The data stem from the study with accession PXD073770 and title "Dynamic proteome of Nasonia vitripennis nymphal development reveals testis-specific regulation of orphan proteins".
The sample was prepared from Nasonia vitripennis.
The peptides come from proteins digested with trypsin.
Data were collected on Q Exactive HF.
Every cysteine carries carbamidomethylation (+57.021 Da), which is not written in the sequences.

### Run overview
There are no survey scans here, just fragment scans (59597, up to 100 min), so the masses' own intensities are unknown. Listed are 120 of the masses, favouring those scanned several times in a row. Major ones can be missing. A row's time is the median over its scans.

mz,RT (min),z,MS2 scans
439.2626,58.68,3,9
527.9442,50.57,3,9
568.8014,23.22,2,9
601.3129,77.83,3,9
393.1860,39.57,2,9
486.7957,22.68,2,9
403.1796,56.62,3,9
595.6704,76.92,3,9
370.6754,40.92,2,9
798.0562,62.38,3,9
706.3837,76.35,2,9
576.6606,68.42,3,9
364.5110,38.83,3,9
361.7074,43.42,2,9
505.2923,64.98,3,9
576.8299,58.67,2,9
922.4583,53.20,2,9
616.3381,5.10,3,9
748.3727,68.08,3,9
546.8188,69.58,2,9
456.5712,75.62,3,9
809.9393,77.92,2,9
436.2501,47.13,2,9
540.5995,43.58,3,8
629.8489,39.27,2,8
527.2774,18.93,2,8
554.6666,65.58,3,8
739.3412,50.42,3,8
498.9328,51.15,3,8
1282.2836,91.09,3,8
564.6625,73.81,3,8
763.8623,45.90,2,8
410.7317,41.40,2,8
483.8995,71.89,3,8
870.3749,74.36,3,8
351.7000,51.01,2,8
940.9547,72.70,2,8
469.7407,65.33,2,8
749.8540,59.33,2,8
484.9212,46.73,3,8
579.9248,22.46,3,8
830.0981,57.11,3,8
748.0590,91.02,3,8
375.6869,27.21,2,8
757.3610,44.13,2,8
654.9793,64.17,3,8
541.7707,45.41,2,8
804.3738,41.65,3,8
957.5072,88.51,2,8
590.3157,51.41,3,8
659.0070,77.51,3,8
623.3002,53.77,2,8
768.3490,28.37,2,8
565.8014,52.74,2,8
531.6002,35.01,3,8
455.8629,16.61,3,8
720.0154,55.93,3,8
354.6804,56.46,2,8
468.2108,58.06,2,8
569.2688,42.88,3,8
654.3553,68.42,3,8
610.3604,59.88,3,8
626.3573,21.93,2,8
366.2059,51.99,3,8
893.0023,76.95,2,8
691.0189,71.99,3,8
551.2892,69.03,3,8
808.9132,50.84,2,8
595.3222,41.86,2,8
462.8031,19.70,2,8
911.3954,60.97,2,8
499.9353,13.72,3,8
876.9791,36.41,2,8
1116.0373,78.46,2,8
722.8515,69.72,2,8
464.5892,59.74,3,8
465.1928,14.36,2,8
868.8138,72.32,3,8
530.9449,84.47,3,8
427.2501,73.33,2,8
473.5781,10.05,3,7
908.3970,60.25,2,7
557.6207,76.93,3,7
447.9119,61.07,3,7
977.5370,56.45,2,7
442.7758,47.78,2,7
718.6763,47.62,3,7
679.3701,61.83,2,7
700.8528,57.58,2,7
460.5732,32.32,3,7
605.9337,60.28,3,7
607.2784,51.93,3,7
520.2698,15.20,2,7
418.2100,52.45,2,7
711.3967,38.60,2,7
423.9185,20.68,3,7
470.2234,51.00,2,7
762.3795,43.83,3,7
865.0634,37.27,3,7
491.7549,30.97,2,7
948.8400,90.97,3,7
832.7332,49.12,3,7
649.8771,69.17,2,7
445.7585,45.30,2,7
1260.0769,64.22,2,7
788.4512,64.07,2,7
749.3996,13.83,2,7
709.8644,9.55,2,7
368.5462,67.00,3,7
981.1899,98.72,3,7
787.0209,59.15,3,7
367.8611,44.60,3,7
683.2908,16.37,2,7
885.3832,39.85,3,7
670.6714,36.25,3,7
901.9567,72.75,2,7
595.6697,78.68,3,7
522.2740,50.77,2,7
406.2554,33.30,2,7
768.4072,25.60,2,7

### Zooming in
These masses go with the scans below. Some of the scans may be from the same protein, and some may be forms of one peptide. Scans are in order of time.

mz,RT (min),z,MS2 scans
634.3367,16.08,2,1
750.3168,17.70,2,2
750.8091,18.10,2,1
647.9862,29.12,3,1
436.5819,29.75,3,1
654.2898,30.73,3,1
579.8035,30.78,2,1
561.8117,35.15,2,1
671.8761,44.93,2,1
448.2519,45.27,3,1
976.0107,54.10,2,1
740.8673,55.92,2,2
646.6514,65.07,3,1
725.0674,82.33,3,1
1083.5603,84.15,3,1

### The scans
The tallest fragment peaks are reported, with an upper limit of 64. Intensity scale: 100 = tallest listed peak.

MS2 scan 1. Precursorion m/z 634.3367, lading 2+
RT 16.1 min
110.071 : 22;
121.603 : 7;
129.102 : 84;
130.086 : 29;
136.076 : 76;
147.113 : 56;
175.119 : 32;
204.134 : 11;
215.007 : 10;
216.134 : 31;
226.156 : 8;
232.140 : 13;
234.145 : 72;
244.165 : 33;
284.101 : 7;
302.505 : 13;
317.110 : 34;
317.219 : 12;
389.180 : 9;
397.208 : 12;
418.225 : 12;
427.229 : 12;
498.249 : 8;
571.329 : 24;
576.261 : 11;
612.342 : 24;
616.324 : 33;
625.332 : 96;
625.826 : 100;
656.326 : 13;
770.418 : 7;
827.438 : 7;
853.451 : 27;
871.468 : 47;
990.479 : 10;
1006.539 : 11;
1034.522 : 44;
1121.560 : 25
Fragment annotation: y1 +K 147.113, y2 +S 234.145, y3 +Y 397.208, y4 +T 498.249, y6 +GT 656.326, b5 612.342, b7 +GT 770.418, b8 +T 871.468, b9 +Y 1034.522, b10 +S 1121.560, y1-H2O 129.102, y1-NH3 130.086, y2-H2O 216.134, b8-H2O 853.451, b8-H2O²⁺ 427.229, a9 1006.539, p-H2O²⁺ 625.332, p-NH3²⁺ 625.826, imm(Y) 136.076
Proposed peptide: QREVVGTTYSK [99%]
From: Caprin-1 dimerization domain-containing protein (A0A7M7Q8K7)

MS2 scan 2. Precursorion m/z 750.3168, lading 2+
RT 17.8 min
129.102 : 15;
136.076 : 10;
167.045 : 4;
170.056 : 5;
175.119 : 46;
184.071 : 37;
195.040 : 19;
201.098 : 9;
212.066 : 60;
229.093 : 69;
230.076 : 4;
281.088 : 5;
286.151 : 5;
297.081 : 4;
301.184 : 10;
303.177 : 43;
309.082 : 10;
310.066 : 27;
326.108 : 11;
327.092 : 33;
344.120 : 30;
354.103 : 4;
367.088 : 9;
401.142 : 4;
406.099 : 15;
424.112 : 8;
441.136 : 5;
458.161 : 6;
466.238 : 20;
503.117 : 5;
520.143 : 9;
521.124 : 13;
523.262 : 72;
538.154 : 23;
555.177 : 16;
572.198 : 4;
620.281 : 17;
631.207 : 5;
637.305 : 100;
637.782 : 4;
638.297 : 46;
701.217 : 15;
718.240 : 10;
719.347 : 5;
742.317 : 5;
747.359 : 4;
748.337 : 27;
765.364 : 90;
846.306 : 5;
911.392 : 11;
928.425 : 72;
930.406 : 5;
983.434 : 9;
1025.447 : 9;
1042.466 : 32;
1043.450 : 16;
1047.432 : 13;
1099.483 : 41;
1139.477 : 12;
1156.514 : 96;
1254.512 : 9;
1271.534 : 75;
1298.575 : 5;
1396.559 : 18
Fragment annotation: y1 +R 175.119, y2 +Q 303.177, y3 +Y 466.238, y4 +G 523.262, y5 +N 637.305, y6 +Q 765.364, y7 +Y 928.425, y8 +N 1042.466, y9 +G 1099.483, y10 +G 1156.514, y11 +D 1271.534, b2 +NN 229.093, b3 +D 344.120, b4 +G 401.142, b5 +G 458.161, b6 +N 572.198, y2-NH3 286.151, y5-NH3 620.281, y6-NH3 748.337, y7-NH3 911.392, y8-NH3 1025.447, y10-NH3 1139.477, y11-NH3 1254.512, b2-NH3 212.066, b3-H2O 326.108, b3-NH3 327.092, b5-NH3 441.136, b6-NH3 555.177, b7-NH3 718.240, b8-NH3 846.306, a2 201.098, internal ND 230.076, imm(Y) 136.076
Proposed peptide: NNDGGNYQNGYQR [99%]
From: Caprin-1 dimerization domain-containing protein (A0A7M7Q8K7)

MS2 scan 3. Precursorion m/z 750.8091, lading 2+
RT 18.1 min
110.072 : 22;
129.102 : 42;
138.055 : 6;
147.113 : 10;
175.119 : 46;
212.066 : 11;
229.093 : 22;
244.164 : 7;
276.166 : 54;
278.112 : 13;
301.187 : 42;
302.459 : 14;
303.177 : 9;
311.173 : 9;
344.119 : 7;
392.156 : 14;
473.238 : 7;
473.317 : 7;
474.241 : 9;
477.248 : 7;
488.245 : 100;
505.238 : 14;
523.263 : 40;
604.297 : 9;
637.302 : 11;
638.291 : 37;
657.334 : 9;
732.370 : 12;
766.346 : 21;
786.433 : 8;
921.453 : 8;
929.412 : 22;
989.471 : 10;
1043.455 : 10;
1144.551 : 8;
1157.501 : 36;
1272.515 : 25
Relative to scan 2, the neutral mass is about 0.98 Da heavier. Shared peaks include scan 2's b2, b3, y1, y2 and y4. Moved by the same mass: scan 2's y5 to 638.291, y6 to 766.346, y7 to 929.412, y8 to 1043.455, y10 to 1157.501.
Fragment annotation: y1 +R 175.119, y2 +Q 303.177, y4 +GY 523.263, y5 +N(+0.98) 638.291, y6 +Q 766.346, y7 +Y 929.412, y8 +N 1043.455, y10 +GG 1157.501, y11 +D 1272.515, b2 +NN 229.093, b3 +D 344.119, b2-NH3 212.066, internal GGNY 392.156
Proposed peptide: NNDGGNYQN(+0.98)GYQR [98%]
From: Caprin-1 dimerization domain-containing protein (A0A7M7Q8K7)

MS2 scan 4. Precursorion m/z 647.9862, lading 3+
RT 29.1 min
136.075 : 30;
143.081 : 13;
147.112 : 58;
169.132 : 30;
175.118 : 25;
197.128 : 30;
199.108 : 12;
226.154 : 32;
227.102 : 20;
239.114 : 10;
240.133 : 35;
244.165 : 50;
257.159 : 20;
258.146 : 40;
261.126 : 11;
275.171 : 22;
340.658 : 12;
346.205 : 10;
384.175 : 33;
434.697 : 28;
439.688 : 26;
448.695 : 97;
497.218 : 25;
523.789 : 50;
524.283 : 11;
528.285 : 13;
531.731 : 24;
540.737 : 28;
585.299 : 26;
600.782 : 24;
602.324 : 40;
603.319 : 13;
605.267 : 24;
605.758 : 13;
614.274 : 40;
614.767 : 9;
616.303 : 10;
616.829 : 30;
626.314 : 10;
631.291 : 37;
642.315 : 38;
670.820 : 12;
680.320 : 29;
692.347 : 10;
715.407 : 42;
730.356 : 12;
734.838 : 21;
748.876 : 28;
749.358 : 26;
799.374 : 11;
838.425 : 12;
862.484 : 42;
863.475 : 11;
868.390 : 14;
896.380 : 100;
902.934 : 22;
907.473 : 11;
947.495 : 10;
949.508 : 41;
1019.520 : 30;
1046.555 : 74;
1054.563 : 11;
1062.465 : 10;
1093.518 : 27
Fragment annotation: y1 +K 147.112, y2 +Q 275.171, y3 +A 346.205, y5 +QQ 602.324, y6 +L 715.407, y7 +F 862.484, y8 +S 949.508, y9 +P 1046.555, y9²⁺ 523.789, y14²⁺ 838.425, y15²⁺ +E 902.934, b5 680.320, b5²⁺ 340.658, b6²⁺ +S 384.175, b7 +E 896.380, b7²⁺ 448.695, b8²⁺ +P 497.218, b9²⁺ +S 540.737, b10²⁺ +F 614.274, b11²⁺ +L 670.820, b12²⁺ +Q 734.838, y2-H2O 257.159, y2-NH3 258.146, y5-NH3 585.299, b7-H2O²⁺ 439.688, b9-H2O 1062.465, b9-H2O²⁺ 531.731, b10-H2O²⁺ 605.267, b10-NH3²⁺ 605.758, a2 239.114, a7 868.390, p-NH3³⁺ 642.315, internal EP-CO 199.108, internal EP 227.102
Proposed peptide: HERQESEPSFLQQAQK [99%]
From: Caprin-1 dimerization domain-containing protein (A0A7M7Q8K7)

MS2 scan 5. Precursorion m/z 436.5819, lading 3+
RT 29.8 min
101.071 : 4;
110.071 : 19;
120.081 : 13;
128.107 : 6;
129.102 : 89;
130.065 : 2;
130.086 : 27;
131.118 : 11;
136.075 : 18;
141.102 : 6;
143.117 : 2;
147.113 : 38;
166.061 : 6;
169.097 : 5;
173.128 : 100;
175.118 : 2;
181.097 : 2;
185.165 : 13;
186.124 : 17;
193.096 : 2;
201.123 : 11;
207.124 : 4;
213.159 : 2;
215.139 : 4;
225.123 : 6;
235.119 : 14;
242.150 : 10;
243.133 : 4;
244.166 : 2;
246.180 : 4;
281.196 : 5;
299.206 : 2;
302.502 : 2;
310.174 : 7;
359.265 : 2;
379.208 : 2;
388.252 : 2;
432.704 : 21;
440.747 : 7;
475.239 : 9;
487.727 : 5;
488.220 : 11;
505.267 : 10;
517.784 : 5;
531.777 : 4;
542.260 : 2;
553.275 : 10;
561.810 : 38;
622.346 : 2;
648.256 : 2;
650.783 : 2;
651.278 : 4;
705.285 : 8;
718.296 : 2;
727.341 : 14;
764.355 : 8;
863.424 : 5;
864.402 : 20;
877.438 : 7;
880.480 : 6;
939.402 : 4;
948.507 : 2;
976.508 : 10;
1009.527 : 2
Fragment annotation: y1 +K 147.113, y2 +V 246.180, y3 +I 359.265, y7 880.480, y7²⁺ 440.747, y8 +E 1009.527, y8²⁺ 505.267, y9²⁺ +L 561.810, b2 +GK 186.124, b3 +L 299.206, b8²⁺ 475.239, b9²⁺ +I 531.777, y1-H2O 129.102, y1-NH3 130.086, b2-NH3 169.097, b3-H2O 281.196, b3-H2O²⁺ 141.102, imm(Y) 136.075
Proposed peptide: GKLESYRDIVK [99%]
From: Caprin-1 dimerization domain-containing protein (A0A7M7Q8K7)

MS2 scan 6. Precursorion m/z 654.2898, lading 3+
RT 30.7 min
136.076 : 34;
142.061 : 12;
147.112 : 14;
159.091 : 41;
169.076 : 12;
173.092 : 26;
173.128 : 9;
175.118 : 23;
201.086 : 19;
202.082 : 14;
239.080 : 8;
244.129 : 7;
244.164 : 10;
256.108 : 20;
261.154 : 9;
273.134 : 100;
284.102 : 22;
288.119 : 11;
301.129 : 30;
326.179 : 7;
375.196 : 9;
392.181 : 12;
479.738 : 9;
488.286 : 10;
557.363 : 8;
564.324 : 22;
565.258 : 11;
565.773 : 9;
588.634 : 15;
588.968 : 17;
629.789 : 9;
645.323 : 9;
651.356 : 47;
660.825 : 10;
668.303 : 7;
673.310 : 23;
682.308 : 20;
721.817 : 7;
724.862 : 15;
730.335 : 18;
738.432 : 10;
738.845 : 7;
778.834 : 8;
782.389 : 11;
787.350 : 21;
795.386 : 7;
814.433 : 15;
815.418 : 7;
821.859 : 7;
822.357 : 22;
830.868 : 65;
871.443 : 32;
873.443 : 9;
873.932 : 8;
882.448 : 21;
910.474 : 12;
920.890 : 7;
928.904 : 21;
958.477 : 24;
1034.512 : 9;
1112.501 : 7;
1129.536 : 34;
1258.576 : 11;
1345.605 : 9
Fragment annotation: y1 +R 175.118, y5 564.324, y6 +S 651.356, y6²⁺ 326.179, y8 +GY 871.443, y9 +S 958.477, y9²⁺ 479.738, y11 +GN 1129.536, y12 +E 1258.576, y12²⁺ 629.789, y13 +S 1345.605, y13²⁺ 673.310, y14²⁺ +N 730.335, y15²⁺ +N 787.350, y16²⁺ +S 830.868, b2 +NW 301.129, y11-NH3 1112.501, y14-NH3²⁺ 721.817, y15-NH3²⁺ 778.834, y16-H2O²⁺ 821.859, y16-NH3²⁺ 822.357, b2-NH3 284.102, a2 273.134, internal SN 202.082, imm(Y) 136.076, imm(W) 159.091
Proposed peptide: NWSNNSEGNSGYSGGFKR [99%]
From: Caprin-1 dimerization domain-containing protein (A0A7M7Q8K7)

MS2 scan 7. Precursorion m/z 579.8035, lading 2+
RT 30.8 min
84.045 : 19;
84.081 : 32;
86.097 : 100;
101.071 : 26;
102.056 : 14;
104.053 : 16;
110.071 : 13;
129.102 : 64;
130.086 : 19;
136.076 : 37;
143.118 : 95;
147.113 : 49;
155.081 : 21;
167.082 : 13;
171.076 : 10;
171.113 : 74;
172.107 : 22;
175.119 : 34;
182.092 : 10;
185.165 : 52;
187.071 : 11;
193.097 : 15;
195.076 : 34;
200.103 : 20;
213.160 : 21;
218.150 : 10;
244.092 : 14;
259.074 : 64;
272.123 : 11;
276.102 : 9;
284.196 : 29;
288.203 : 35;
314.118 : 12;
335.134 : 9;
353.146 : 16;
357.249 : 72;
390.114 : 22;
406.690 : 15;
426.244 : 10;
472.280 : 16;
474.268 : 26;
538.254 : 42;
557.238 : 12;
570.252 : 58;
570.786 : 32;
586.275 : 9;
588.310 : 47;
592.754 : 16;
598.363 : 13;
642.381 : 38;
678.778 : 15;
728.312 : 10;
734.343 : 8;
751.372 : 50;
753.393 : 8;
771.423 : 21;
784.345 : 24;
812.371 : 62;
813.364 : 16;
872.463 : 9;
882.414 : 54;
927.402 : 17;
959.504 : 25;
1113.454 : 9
Fragment annotation: y1 +K 147.113, y3 +PI 357.249, y4 +D 472.280, y6 +AV 642.381, y7 +E 771.423, y8 +T 872.463, y9 +S 959.504, b2 +QA 200.103, y1-H2O 129.102, y1-NH3 130.086, b2-H2O 182.092, b6-H2O 570.252, b8-H2O 784.345, a1 101.071, a2 172.107, imm(E-H2O) 84.045, imm(K-NH3) 84.081, imm(L/I) 86.097, imm(E) 102.056
Proposed peptide: QASTEAVDPIK [99%]
From: Caprin-1 dimerization domain-containing protein (A0A7M7Q8K7)
Another precursor seems to contribute: QM(+15.99)MYNGELR/2 at m/z 579.26, with y1 175.119, b2 276.102, y2 288.203, y4 474.268, y5 588.310, y6 751.372, y7 882.414

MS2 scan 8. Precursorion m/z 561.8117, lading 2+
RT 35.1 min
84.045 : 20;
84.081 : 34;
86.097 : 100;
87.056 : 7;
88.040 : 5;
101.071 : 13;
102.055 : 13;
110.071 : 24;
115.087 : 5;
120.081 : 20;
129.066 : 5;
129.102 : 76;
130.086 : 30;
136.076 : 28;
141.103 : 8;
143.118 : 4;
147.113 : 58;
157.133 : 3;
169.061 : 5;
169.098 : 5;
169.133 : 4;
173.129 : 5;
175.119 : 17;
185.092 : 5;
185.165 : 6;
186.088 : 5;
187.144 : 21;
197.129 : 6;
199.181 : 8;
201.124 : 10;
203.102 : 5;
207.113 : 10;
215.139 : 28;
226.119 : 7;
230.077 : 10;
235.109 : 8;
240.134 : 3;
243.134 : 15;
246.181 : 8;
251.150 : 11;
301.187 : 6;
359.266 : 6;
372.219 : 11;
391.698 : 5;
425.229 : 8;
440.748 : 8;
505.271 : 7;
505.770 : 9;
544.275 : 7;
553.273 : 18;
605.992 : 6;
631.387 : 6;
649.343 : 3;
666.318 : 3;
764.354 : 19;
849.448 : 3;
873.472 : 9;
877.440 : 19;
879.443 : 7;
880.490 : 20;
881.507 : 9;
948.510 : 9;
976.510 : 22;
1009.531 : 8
Compared with scan 5, this peptide measures about 185.12 Da lighter. Shared peaks include that scan's y1, y2, y3, y7, y7²⁺, y8 and y8²⁺.
Fragment annotation: y1 +K 147.113, y2 +V 246.181, y3 +I 359.266, y7 880.490, y7²⁺ 440.748, y8 +E 1009.531, y8²⁺ 505.271, b2 +LE 243.134, b6 764.354, b7 +I 877.440, b8 +V 976.510, y1-H2O 129.102, y1-NH3 130.086, a2 215.139, a7 849.448, a8 948.510, imm(E-H2O) 84.045, imm(K-NH3) 84.081, imm(L/I) 86.097, imm(D) 88.040, imm(E) 102.055, imm(Y) 136.076, y8²⁺ 13C 505.770
Proposed peptide: LESYRDIVK [99%]
From: Caprin-1 dimerization domain-containing protein (A0A7M7Q8K7)

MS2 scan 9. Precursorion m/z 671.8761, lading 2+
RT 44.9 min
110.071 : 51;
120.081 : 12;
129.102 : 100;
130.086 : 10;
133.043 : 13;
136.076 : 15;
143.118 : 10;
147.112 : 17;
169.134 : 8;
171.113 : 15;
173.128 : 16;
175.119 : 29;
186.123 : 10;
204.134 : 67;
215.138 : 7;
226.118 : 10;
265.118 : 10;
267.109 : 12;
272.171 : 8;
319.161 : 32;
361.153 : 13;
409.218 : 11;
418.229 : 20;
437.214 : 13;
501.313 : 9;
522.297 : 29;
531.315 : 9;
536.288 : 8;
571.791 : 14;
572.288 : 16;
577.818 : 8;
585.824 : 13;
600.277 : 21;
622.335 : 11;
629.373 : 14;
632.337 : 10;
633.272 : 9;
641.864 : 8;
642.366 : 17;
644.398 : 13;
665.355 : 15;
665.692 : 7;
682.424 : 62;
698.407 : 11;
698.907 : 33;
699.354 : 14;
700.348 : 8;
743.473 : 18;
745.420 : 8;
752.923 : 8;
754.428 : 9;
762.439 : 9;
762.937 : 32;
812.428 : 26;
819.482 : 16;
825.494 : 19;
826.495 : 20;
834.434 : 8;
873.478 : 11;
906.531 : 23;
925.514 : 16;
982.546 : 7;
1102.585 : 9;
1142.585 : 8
Fragment annotation: y1 +K 147.112, y2 +G 204.134, y3 +D 319.161, y4 +V 418.229, y5 +I 531.315, y6 +L 644.398, y7 +V 743.473, y8 +Y 906.531, y9²⁺ +H 522.297, y11²⁺ +AE 622.335, b2 +VA 171.113, b4 +EH 437.214, b5 +Y 600.277, b7 +VL 812.428, b8 +I 925.514, y1-H2O 129.102, y1-NH3 130.086, y2-H2O 186.123, y10-H2O²⁺ 577.818, a2 143.118, a4 409.218, imm(H) 110.071, imm(Y) 136.076
Proposed peptide: VAEHYVLIVDGK [90%]
From: Caprin-1 dimerization domain-containing protein (A0A7M7Q8K7)
Another precursor seems to contribute: LETQQLNLETR/2 at m/z 672.86, with y1 175.119, y5 632.337, y6 745.420, y7 873.478, y9 1102.585

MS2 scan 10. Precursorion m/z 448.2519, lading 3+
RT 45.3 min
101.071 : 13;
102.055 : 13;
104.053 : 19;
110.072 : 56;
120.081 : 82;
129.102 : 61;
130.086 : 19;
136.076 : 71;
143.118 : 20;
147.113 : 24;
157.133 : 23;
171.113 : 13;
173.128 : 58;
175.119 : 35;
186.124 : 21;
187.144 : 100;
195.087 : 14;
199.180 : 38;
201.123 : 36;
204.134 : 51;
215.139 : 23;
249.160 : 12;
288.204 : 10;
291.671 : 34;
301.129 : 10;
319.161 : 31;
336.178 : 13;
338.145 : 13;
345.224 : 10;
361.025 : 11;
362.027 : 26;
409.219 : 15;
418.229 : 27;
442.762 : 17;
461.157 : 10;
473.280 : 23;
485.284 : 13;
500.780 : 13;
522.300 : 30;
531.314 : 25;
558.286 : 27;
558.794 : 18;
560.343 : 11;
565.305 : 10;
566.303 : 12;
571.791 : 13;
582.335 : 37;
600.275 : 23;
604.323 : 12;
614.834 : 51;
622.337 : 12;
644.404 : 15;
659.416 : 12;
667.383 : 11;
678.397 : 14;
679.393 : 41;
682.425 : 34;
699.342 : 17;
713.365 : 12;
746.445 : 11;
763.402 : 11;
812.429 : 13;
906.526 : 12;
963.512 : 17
The same neutral mass as scan 9, in a different charge state and at about the same time. Shared peaks include scan 9's y1, y2, y3, y4, y5, y8, y9²⁺ and y11²⁺.
Fragment annotation: y1 +K 147.113, y2 +G 204.134, y3 +D 319.161, y4 +V 418.229, y5 +I 531.314, y8 +YVL 906.526, y9²⁺ +H 522.300, y11²⁺ +AE 622.337, b2 +VA 171.113, b5 +EHY 600.275, b6 +V 699.342, b7 +L 812.429, y1-H2O 129.102, y1-NH3 130.086, y2-H2O 186.124, a2 143.118, internal AEH 338.145, imm(E) 102.055, imm(H) 110.072, imm(Y) 136.076
Proposed peptide: VAEHYVLIVDGK [99%]
From: Caprin-1 dimerization domain-containing protein (A0A7M7Q8K7)
Another precursor seems to contribute: ALGHPYVMQLGR/3 at m/z 447.91, with y1 175.119, y3 345.224, y4 473.280, y5 604.323, y8 963.512

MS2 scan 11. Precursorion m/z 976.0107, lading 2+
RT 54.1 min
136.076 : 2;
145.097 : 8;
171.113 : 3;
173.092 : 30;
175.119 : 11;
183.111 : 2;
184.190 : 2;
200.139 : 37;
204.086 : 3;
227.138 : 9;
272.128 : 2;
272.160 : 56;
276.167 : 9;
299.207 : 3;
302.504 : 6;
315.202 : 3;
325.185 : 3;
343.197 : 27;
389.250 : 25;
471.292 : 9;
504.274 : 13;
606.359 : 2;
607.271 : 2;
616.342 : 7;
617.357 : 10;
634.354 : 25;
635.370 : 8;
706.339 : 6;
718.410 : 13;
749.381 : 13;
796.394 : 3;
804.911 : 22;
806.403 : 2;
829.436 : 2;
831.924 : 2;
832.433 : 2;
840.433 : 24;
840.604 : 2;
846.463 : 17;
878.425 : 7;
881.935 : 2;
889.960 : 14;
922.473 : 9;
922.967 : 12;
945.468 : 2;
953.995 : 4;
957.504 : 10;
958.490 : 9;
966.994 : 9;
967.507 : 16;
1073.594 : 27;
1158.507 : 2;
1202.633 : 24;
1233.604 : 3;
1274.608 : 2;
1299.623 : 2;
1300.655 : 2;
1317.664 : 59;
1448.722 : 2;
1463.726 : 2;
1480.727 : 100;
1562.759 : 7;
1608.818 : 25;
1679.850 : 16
Fragment annotation: y1 +R 175.119, y2 +T 276.167, y3 +I 389.250, y4 +D 504.274, y5 +L 617.357, y6 +T 718.410, y7 +Q 846.463, y9 +VQ 1073.594, y10 +E 1202.633, y11 +D 1317.664, y12 +Y 1480.727, y13 +K 1608.818, y13²⁺ 804.911, y14 +A 1679.850, y14²⁺ 840.433, y15²⁺ +V 889.960, b2 +TA 173.092, b3 +V 272.160, b4 +A 343.197, b5 +K 471.292, b6 +Y 634.354, b7 +D 749.381, b8 +E 878.425, b11 +VQQ 1233.604, b14 +TLD 1562.759, y7-NH3 829.436, y8-NH3 957.504, y13-NH3²⁺ 796.394, y14-NH3²⁺ 831.924, b4-H2O 325.185, b6-H2O 616.342, a2 145.097, a4 315.202, a6 606.359, p-H2O²⁺ 966.994, internal AV 171.113, internal AK 200.139, internal VAK 299.207, imm(Y) 136.076, y14-NH3²⁺ 13C 832.433
Proposed peptide: TAVAKYDEVQQTLDITR [99%]
From: Caprin-1 dimerization domain-containing protein (A0A7M7Q8K7)

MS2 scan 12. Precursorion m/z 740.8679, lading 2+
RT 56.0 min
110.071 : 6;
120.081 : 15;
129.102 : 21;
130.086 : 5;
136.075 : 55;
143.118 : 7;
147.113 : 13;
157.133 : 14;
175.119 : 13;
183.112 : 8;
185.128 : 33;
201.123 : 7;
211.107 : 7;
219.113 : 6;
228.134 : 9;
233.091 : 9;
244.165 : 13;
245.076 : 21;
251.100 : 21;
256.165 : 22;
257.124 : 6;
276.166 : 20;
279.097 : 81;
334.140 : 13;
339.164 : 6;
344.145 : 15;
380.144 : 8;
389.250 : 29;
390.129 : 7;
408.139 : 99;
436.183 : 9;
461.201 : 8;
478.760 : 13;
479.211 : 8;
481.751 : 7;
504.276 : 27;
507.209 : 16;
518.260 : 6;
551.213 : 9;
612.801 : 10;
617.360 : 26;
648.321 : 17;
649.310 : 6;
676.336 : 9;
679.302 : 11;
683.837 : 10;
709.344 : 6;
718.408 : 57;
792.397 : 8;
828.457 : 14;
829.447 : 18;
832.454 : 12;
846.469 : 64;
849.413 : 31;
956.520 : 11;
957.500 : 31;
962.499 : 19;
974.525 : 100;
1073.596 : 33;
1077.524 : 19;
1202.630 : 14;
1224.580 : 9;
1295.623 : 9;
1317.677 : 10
Compared with scan 11, this peptide measures about 470.29 Da lighter. Shared peaks include that scan's y2, y3, y4, y5, y6, y7, y9 and y10. Shifted by that mass: that scan's b7 to 279.097 (b2 here), b8 to 408.139 (b3 here).
Fragment annotation: y1 +R 175.119, y2 +T 276.166, y3 +I 389.250, y4 +D 504.276, y5 +L 617.360, y6 +T 718.408, y7 +Q 846.469, y8 +Q 974.525, y9 +V 1073.596, y10 +E 1202.630, b2 +YD 279.097, b3 +E 408.139, b4 +V 507.209, y7-H2O 828.457, y7-NH3 829.447, y8-H2O 956.520, y8-NH3 957.500, y8-H2O²⁺ 478.760, b3-H2O 390.129, a2 251.100, a3 380.144, a4 479.211, internal VQ 228.134, internal DE 245.076, internal QQ 257.124, internal DEV 344.145, imm(Y) 136.075
Proposed peptide: YDEVQQTLDITR [99%]
From: Caprin-1 dimerization domain-containing protein (A0A7M7Q8K7)

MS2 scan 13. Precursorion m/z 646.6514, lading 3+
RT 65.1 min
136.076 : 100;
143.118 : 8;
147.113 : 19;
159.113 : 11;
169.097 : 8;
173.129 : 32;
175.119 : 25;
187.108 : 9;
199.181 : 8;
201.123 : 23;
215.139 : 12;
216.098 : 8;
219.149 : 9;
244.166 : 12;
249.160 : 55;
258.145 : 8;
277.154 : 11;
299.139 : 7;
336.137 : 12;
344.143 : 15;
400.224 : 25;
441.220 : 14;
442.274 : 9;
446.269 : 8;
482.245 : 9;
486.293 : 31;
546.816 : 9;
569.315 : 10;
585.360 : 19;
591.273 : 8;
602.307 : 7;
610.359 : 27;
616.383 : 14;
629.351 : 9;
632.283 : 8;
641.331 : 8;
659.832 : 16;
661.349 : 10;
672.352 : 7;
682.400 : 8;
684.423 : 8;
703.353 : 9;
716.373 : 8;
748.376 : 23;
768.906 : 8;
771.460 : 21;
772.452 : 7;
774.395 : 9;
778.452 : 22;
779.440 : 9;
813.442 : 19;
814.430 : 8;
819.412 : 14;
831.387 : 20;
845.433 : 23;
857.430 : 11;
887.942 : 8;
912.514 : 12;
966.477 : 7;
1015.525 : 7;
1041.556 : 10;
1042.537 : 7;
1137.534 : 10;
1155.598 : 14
Fragment annotation: y1 +R 175.119, y3 +HE 441.220, y4 +K 569.315, y5 +L 682.400, y6 +M 813.442, y7 +V 912.514, y8 +E 1041.556, y9 +N 1155.598, y10²⁺ +Y 659.832, y11²⁺ +L 716.373, y14²⁺ +LDD 887.942, b2 +YL 277.154, a2 249.160, internal LDD 344.143, imm(Y) 136.076
Proposed peptide: YLDDLYNEVMLKHER [99%]
From: Caprin-1 dimerization domain-containing protein (A0A7M7Q8K7)

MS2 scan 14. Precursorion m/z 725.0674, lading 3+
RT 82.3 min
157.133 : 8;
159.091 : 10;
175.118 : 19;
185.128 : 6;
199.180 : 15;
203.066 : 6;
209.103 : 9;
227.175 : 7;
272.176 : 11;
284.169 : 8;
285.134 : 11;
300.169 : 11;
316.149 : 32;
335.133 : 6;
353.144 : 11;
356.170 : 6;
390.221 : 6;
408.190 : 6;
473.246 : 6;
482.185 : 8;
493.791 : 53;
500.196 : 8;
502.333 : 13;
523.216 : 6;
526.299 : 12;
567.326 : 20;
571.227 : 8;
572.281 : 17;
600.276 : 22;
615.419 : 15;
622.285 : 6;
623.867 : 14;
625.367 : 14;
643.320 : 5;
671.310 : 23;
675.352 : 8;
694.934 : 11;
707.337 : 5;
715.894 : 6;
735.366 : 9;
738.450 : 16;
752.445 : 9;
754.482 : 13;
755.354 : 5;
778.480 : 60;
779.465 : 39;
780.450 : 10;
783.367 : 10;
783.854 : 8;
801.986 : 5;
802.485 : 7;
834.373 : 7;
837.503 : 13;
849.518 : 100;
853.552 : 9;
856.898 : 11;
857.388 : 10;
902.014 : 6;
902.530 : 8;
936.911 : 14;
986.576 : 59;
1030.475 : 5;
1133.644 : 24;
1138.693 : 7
Fragment annotation: y2 +HK 284.169, y4 +IE 526.299, y5 +V 625.367, y6 +I 738.450, y12²⁺ 694.934, y13²⁺ +D 752.445, y14²⁺ +V 801.986, y15²⁺ +A 837.503, y16²⁺ +E 902.014, b5 500.196, b6 +A 571.227, b4-H2O 353.144, b5-H2O 482.185, y14²⁺ 13C 802.485
Proposed peptide: (-17.03)-QASTEAVDPIKQAIIVIEHK [90%]
From: Caprin-1 dimerization domain-containing protein (A0A7M7Q8K7)

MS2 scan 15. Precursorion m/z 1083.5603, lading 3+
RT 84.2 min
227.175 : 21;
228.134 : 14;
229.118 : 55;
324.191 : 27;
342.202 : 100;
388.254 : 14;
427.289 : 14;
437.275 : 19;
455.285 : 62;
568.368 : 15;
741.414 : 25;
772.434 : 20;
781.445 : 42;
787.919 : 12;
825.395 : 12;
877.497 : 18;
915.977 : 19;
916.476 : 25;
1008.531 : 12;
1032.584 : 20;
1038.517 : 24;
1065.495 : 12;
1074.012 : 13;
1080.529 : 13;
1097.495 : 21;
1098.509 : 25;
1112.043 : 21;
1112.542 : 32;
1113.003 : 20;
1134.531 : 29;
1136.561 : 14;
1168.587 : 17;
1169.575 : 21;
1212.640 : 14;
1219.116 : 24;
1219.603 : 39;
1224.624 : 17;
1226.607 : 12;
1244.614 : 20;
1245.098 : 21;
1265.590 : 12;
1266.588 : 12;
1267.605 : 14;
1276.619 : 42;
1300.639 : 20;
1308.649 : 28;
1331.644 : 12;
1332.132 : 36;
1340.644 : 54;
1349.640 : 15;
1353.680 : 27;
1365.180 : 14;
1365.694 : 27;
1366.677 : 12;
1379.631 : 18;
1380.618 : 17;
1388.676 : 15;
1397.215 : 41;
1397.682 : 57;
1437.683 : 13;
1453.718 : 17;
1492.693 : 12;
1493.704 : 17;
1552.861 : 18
Fragment annotation: y4 388.254, y8 772.434, y10 +FI 1032.584, y15²⁺ 787.919, y18²⁺ +GAQ 915.977, y20²⁺ +NM 1038.517, y21²⁺ +M(+15.99) 1112.043, y22²⁺ +L 1168.587, y23²⁺ +T 1219.116, y24²⁺ +D 1276.619, y25²⁺ +Q 1340.644, y27²⁺ +LI 1453.718, b2 +EV 229.118, b3 +L 342.202, b4 +L 455.285, b5 +I 568.368, y12-H2O 1244.614, y24-H2O²⁺ 1267.605, y25-CH4SO²⁺ 1308.649, y25-H2O²⁺ 1331.644, y25-NH3²⁺ 1332.132, y26-NH3²⁺ 1388.676, b3-H2O 324.191, b4-H2O 437.275, b25-NH3²⁺ 1365.180, a4 427.289, internal LL 227.175, internal IN 228.134, y18²⁺ 13C 916.476, y21²⁺ 13C 1112.542
Proposed peptide: EVLLIQDTLM(+15.99)NMGAQGVRDDFINGVNGAIK as its M+1 isotope [85%]; EVLLIQDTLMNM(+15.99)GAQGVRDDFINGVNGAIK as its M+1 isotope [5%]
From: Caprin-1 dimerization domain-containing protein (A0A7M7Q8K7)

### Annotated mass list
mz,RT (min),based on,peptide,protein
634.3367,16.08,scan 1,QREVVGTTYSK,Caprin-1 dimerization domain-containing protein (A0A7M7Q8K7)
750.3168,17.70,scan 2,NNDGGNYQNGYQR,Caprin-1 dimerization domain-containing protein (A0A7M7Q8K7)
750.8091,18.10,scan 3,NNDGGNYQN(+0.98)GYQR,Caprin-1 dimerization domain-containing protein (A0A7M7Q8K7)
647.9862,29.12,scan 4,HERQESEPSFLQQAQK,Caprin-1 dimerization domain-containing protein (A0A7M7Q8K7)
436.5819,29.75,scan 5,GKLESYRDIVK,Caprin-1 dimerization domain-containing protein (A0A7M7Q8K7)
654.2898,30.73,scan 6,NWSNNSEGNSGYSGGFKR,Caprin-1 dimerization domain-containing protein (A0A7M7Q8K7)
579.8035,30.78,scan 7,QASTEAVDPIK,Caprin-1 dimerization domain-containing protein (A0A7M7Q8K7)
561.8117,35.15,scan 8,LESYRDIVK,Caprin-1 dimerization domain-containing protein (A0A7M7Q8K7)
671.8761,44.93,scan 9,VAEHYVLIVDGK,Caprin-1 dimerization domain-containing protein (A0A7M7Q8K7)
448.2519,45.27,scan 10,VAEHYVLIVDGK,Caprin-1 dimerization domain-containing protein (A0A7M7Q8K7)
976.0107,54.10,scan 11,TAVAKYDEVQQTLDITR,Caprin-1 dimerization domain-containing protein (A0A7M7Q8K7)
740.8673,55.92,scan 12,YDEVQQTLDITR,Caprin-1 dimerization domain-containing protein (A0A7M7Q8K7)
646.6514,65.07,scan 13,YLDDLYNEVMLKHER,Caprin-1 dimerization domain-containing protein (A0A7M7Q8K7)
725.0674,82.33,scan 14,(-17.03)-QASTEAVDPIKQAIIVIEHK,Caprin-1 dimerization domain-containing protein (A0A7M7Q8K7)
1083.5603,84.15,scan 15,EVLLIQDTLM(+15.99)NMGAQGVRDDFINGVNGAIK as its M+1 isotope (site uncertain),Caprin-1 dimerization domain-containing protein (A0A7M7Q8K7)

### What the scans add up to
- Scans 1, 2, 3, 4, 5, 6, 7, 8, 9, 10, 11, 12, 13, 14 and 15: 13 peptides of Caprin-1 dimerization domain-containing protein (A0A7M7Q8K7). These scans cover residues 11-30, 39-49, 60-76, 114-143, 151-201 and 586-616 of its 668 residues.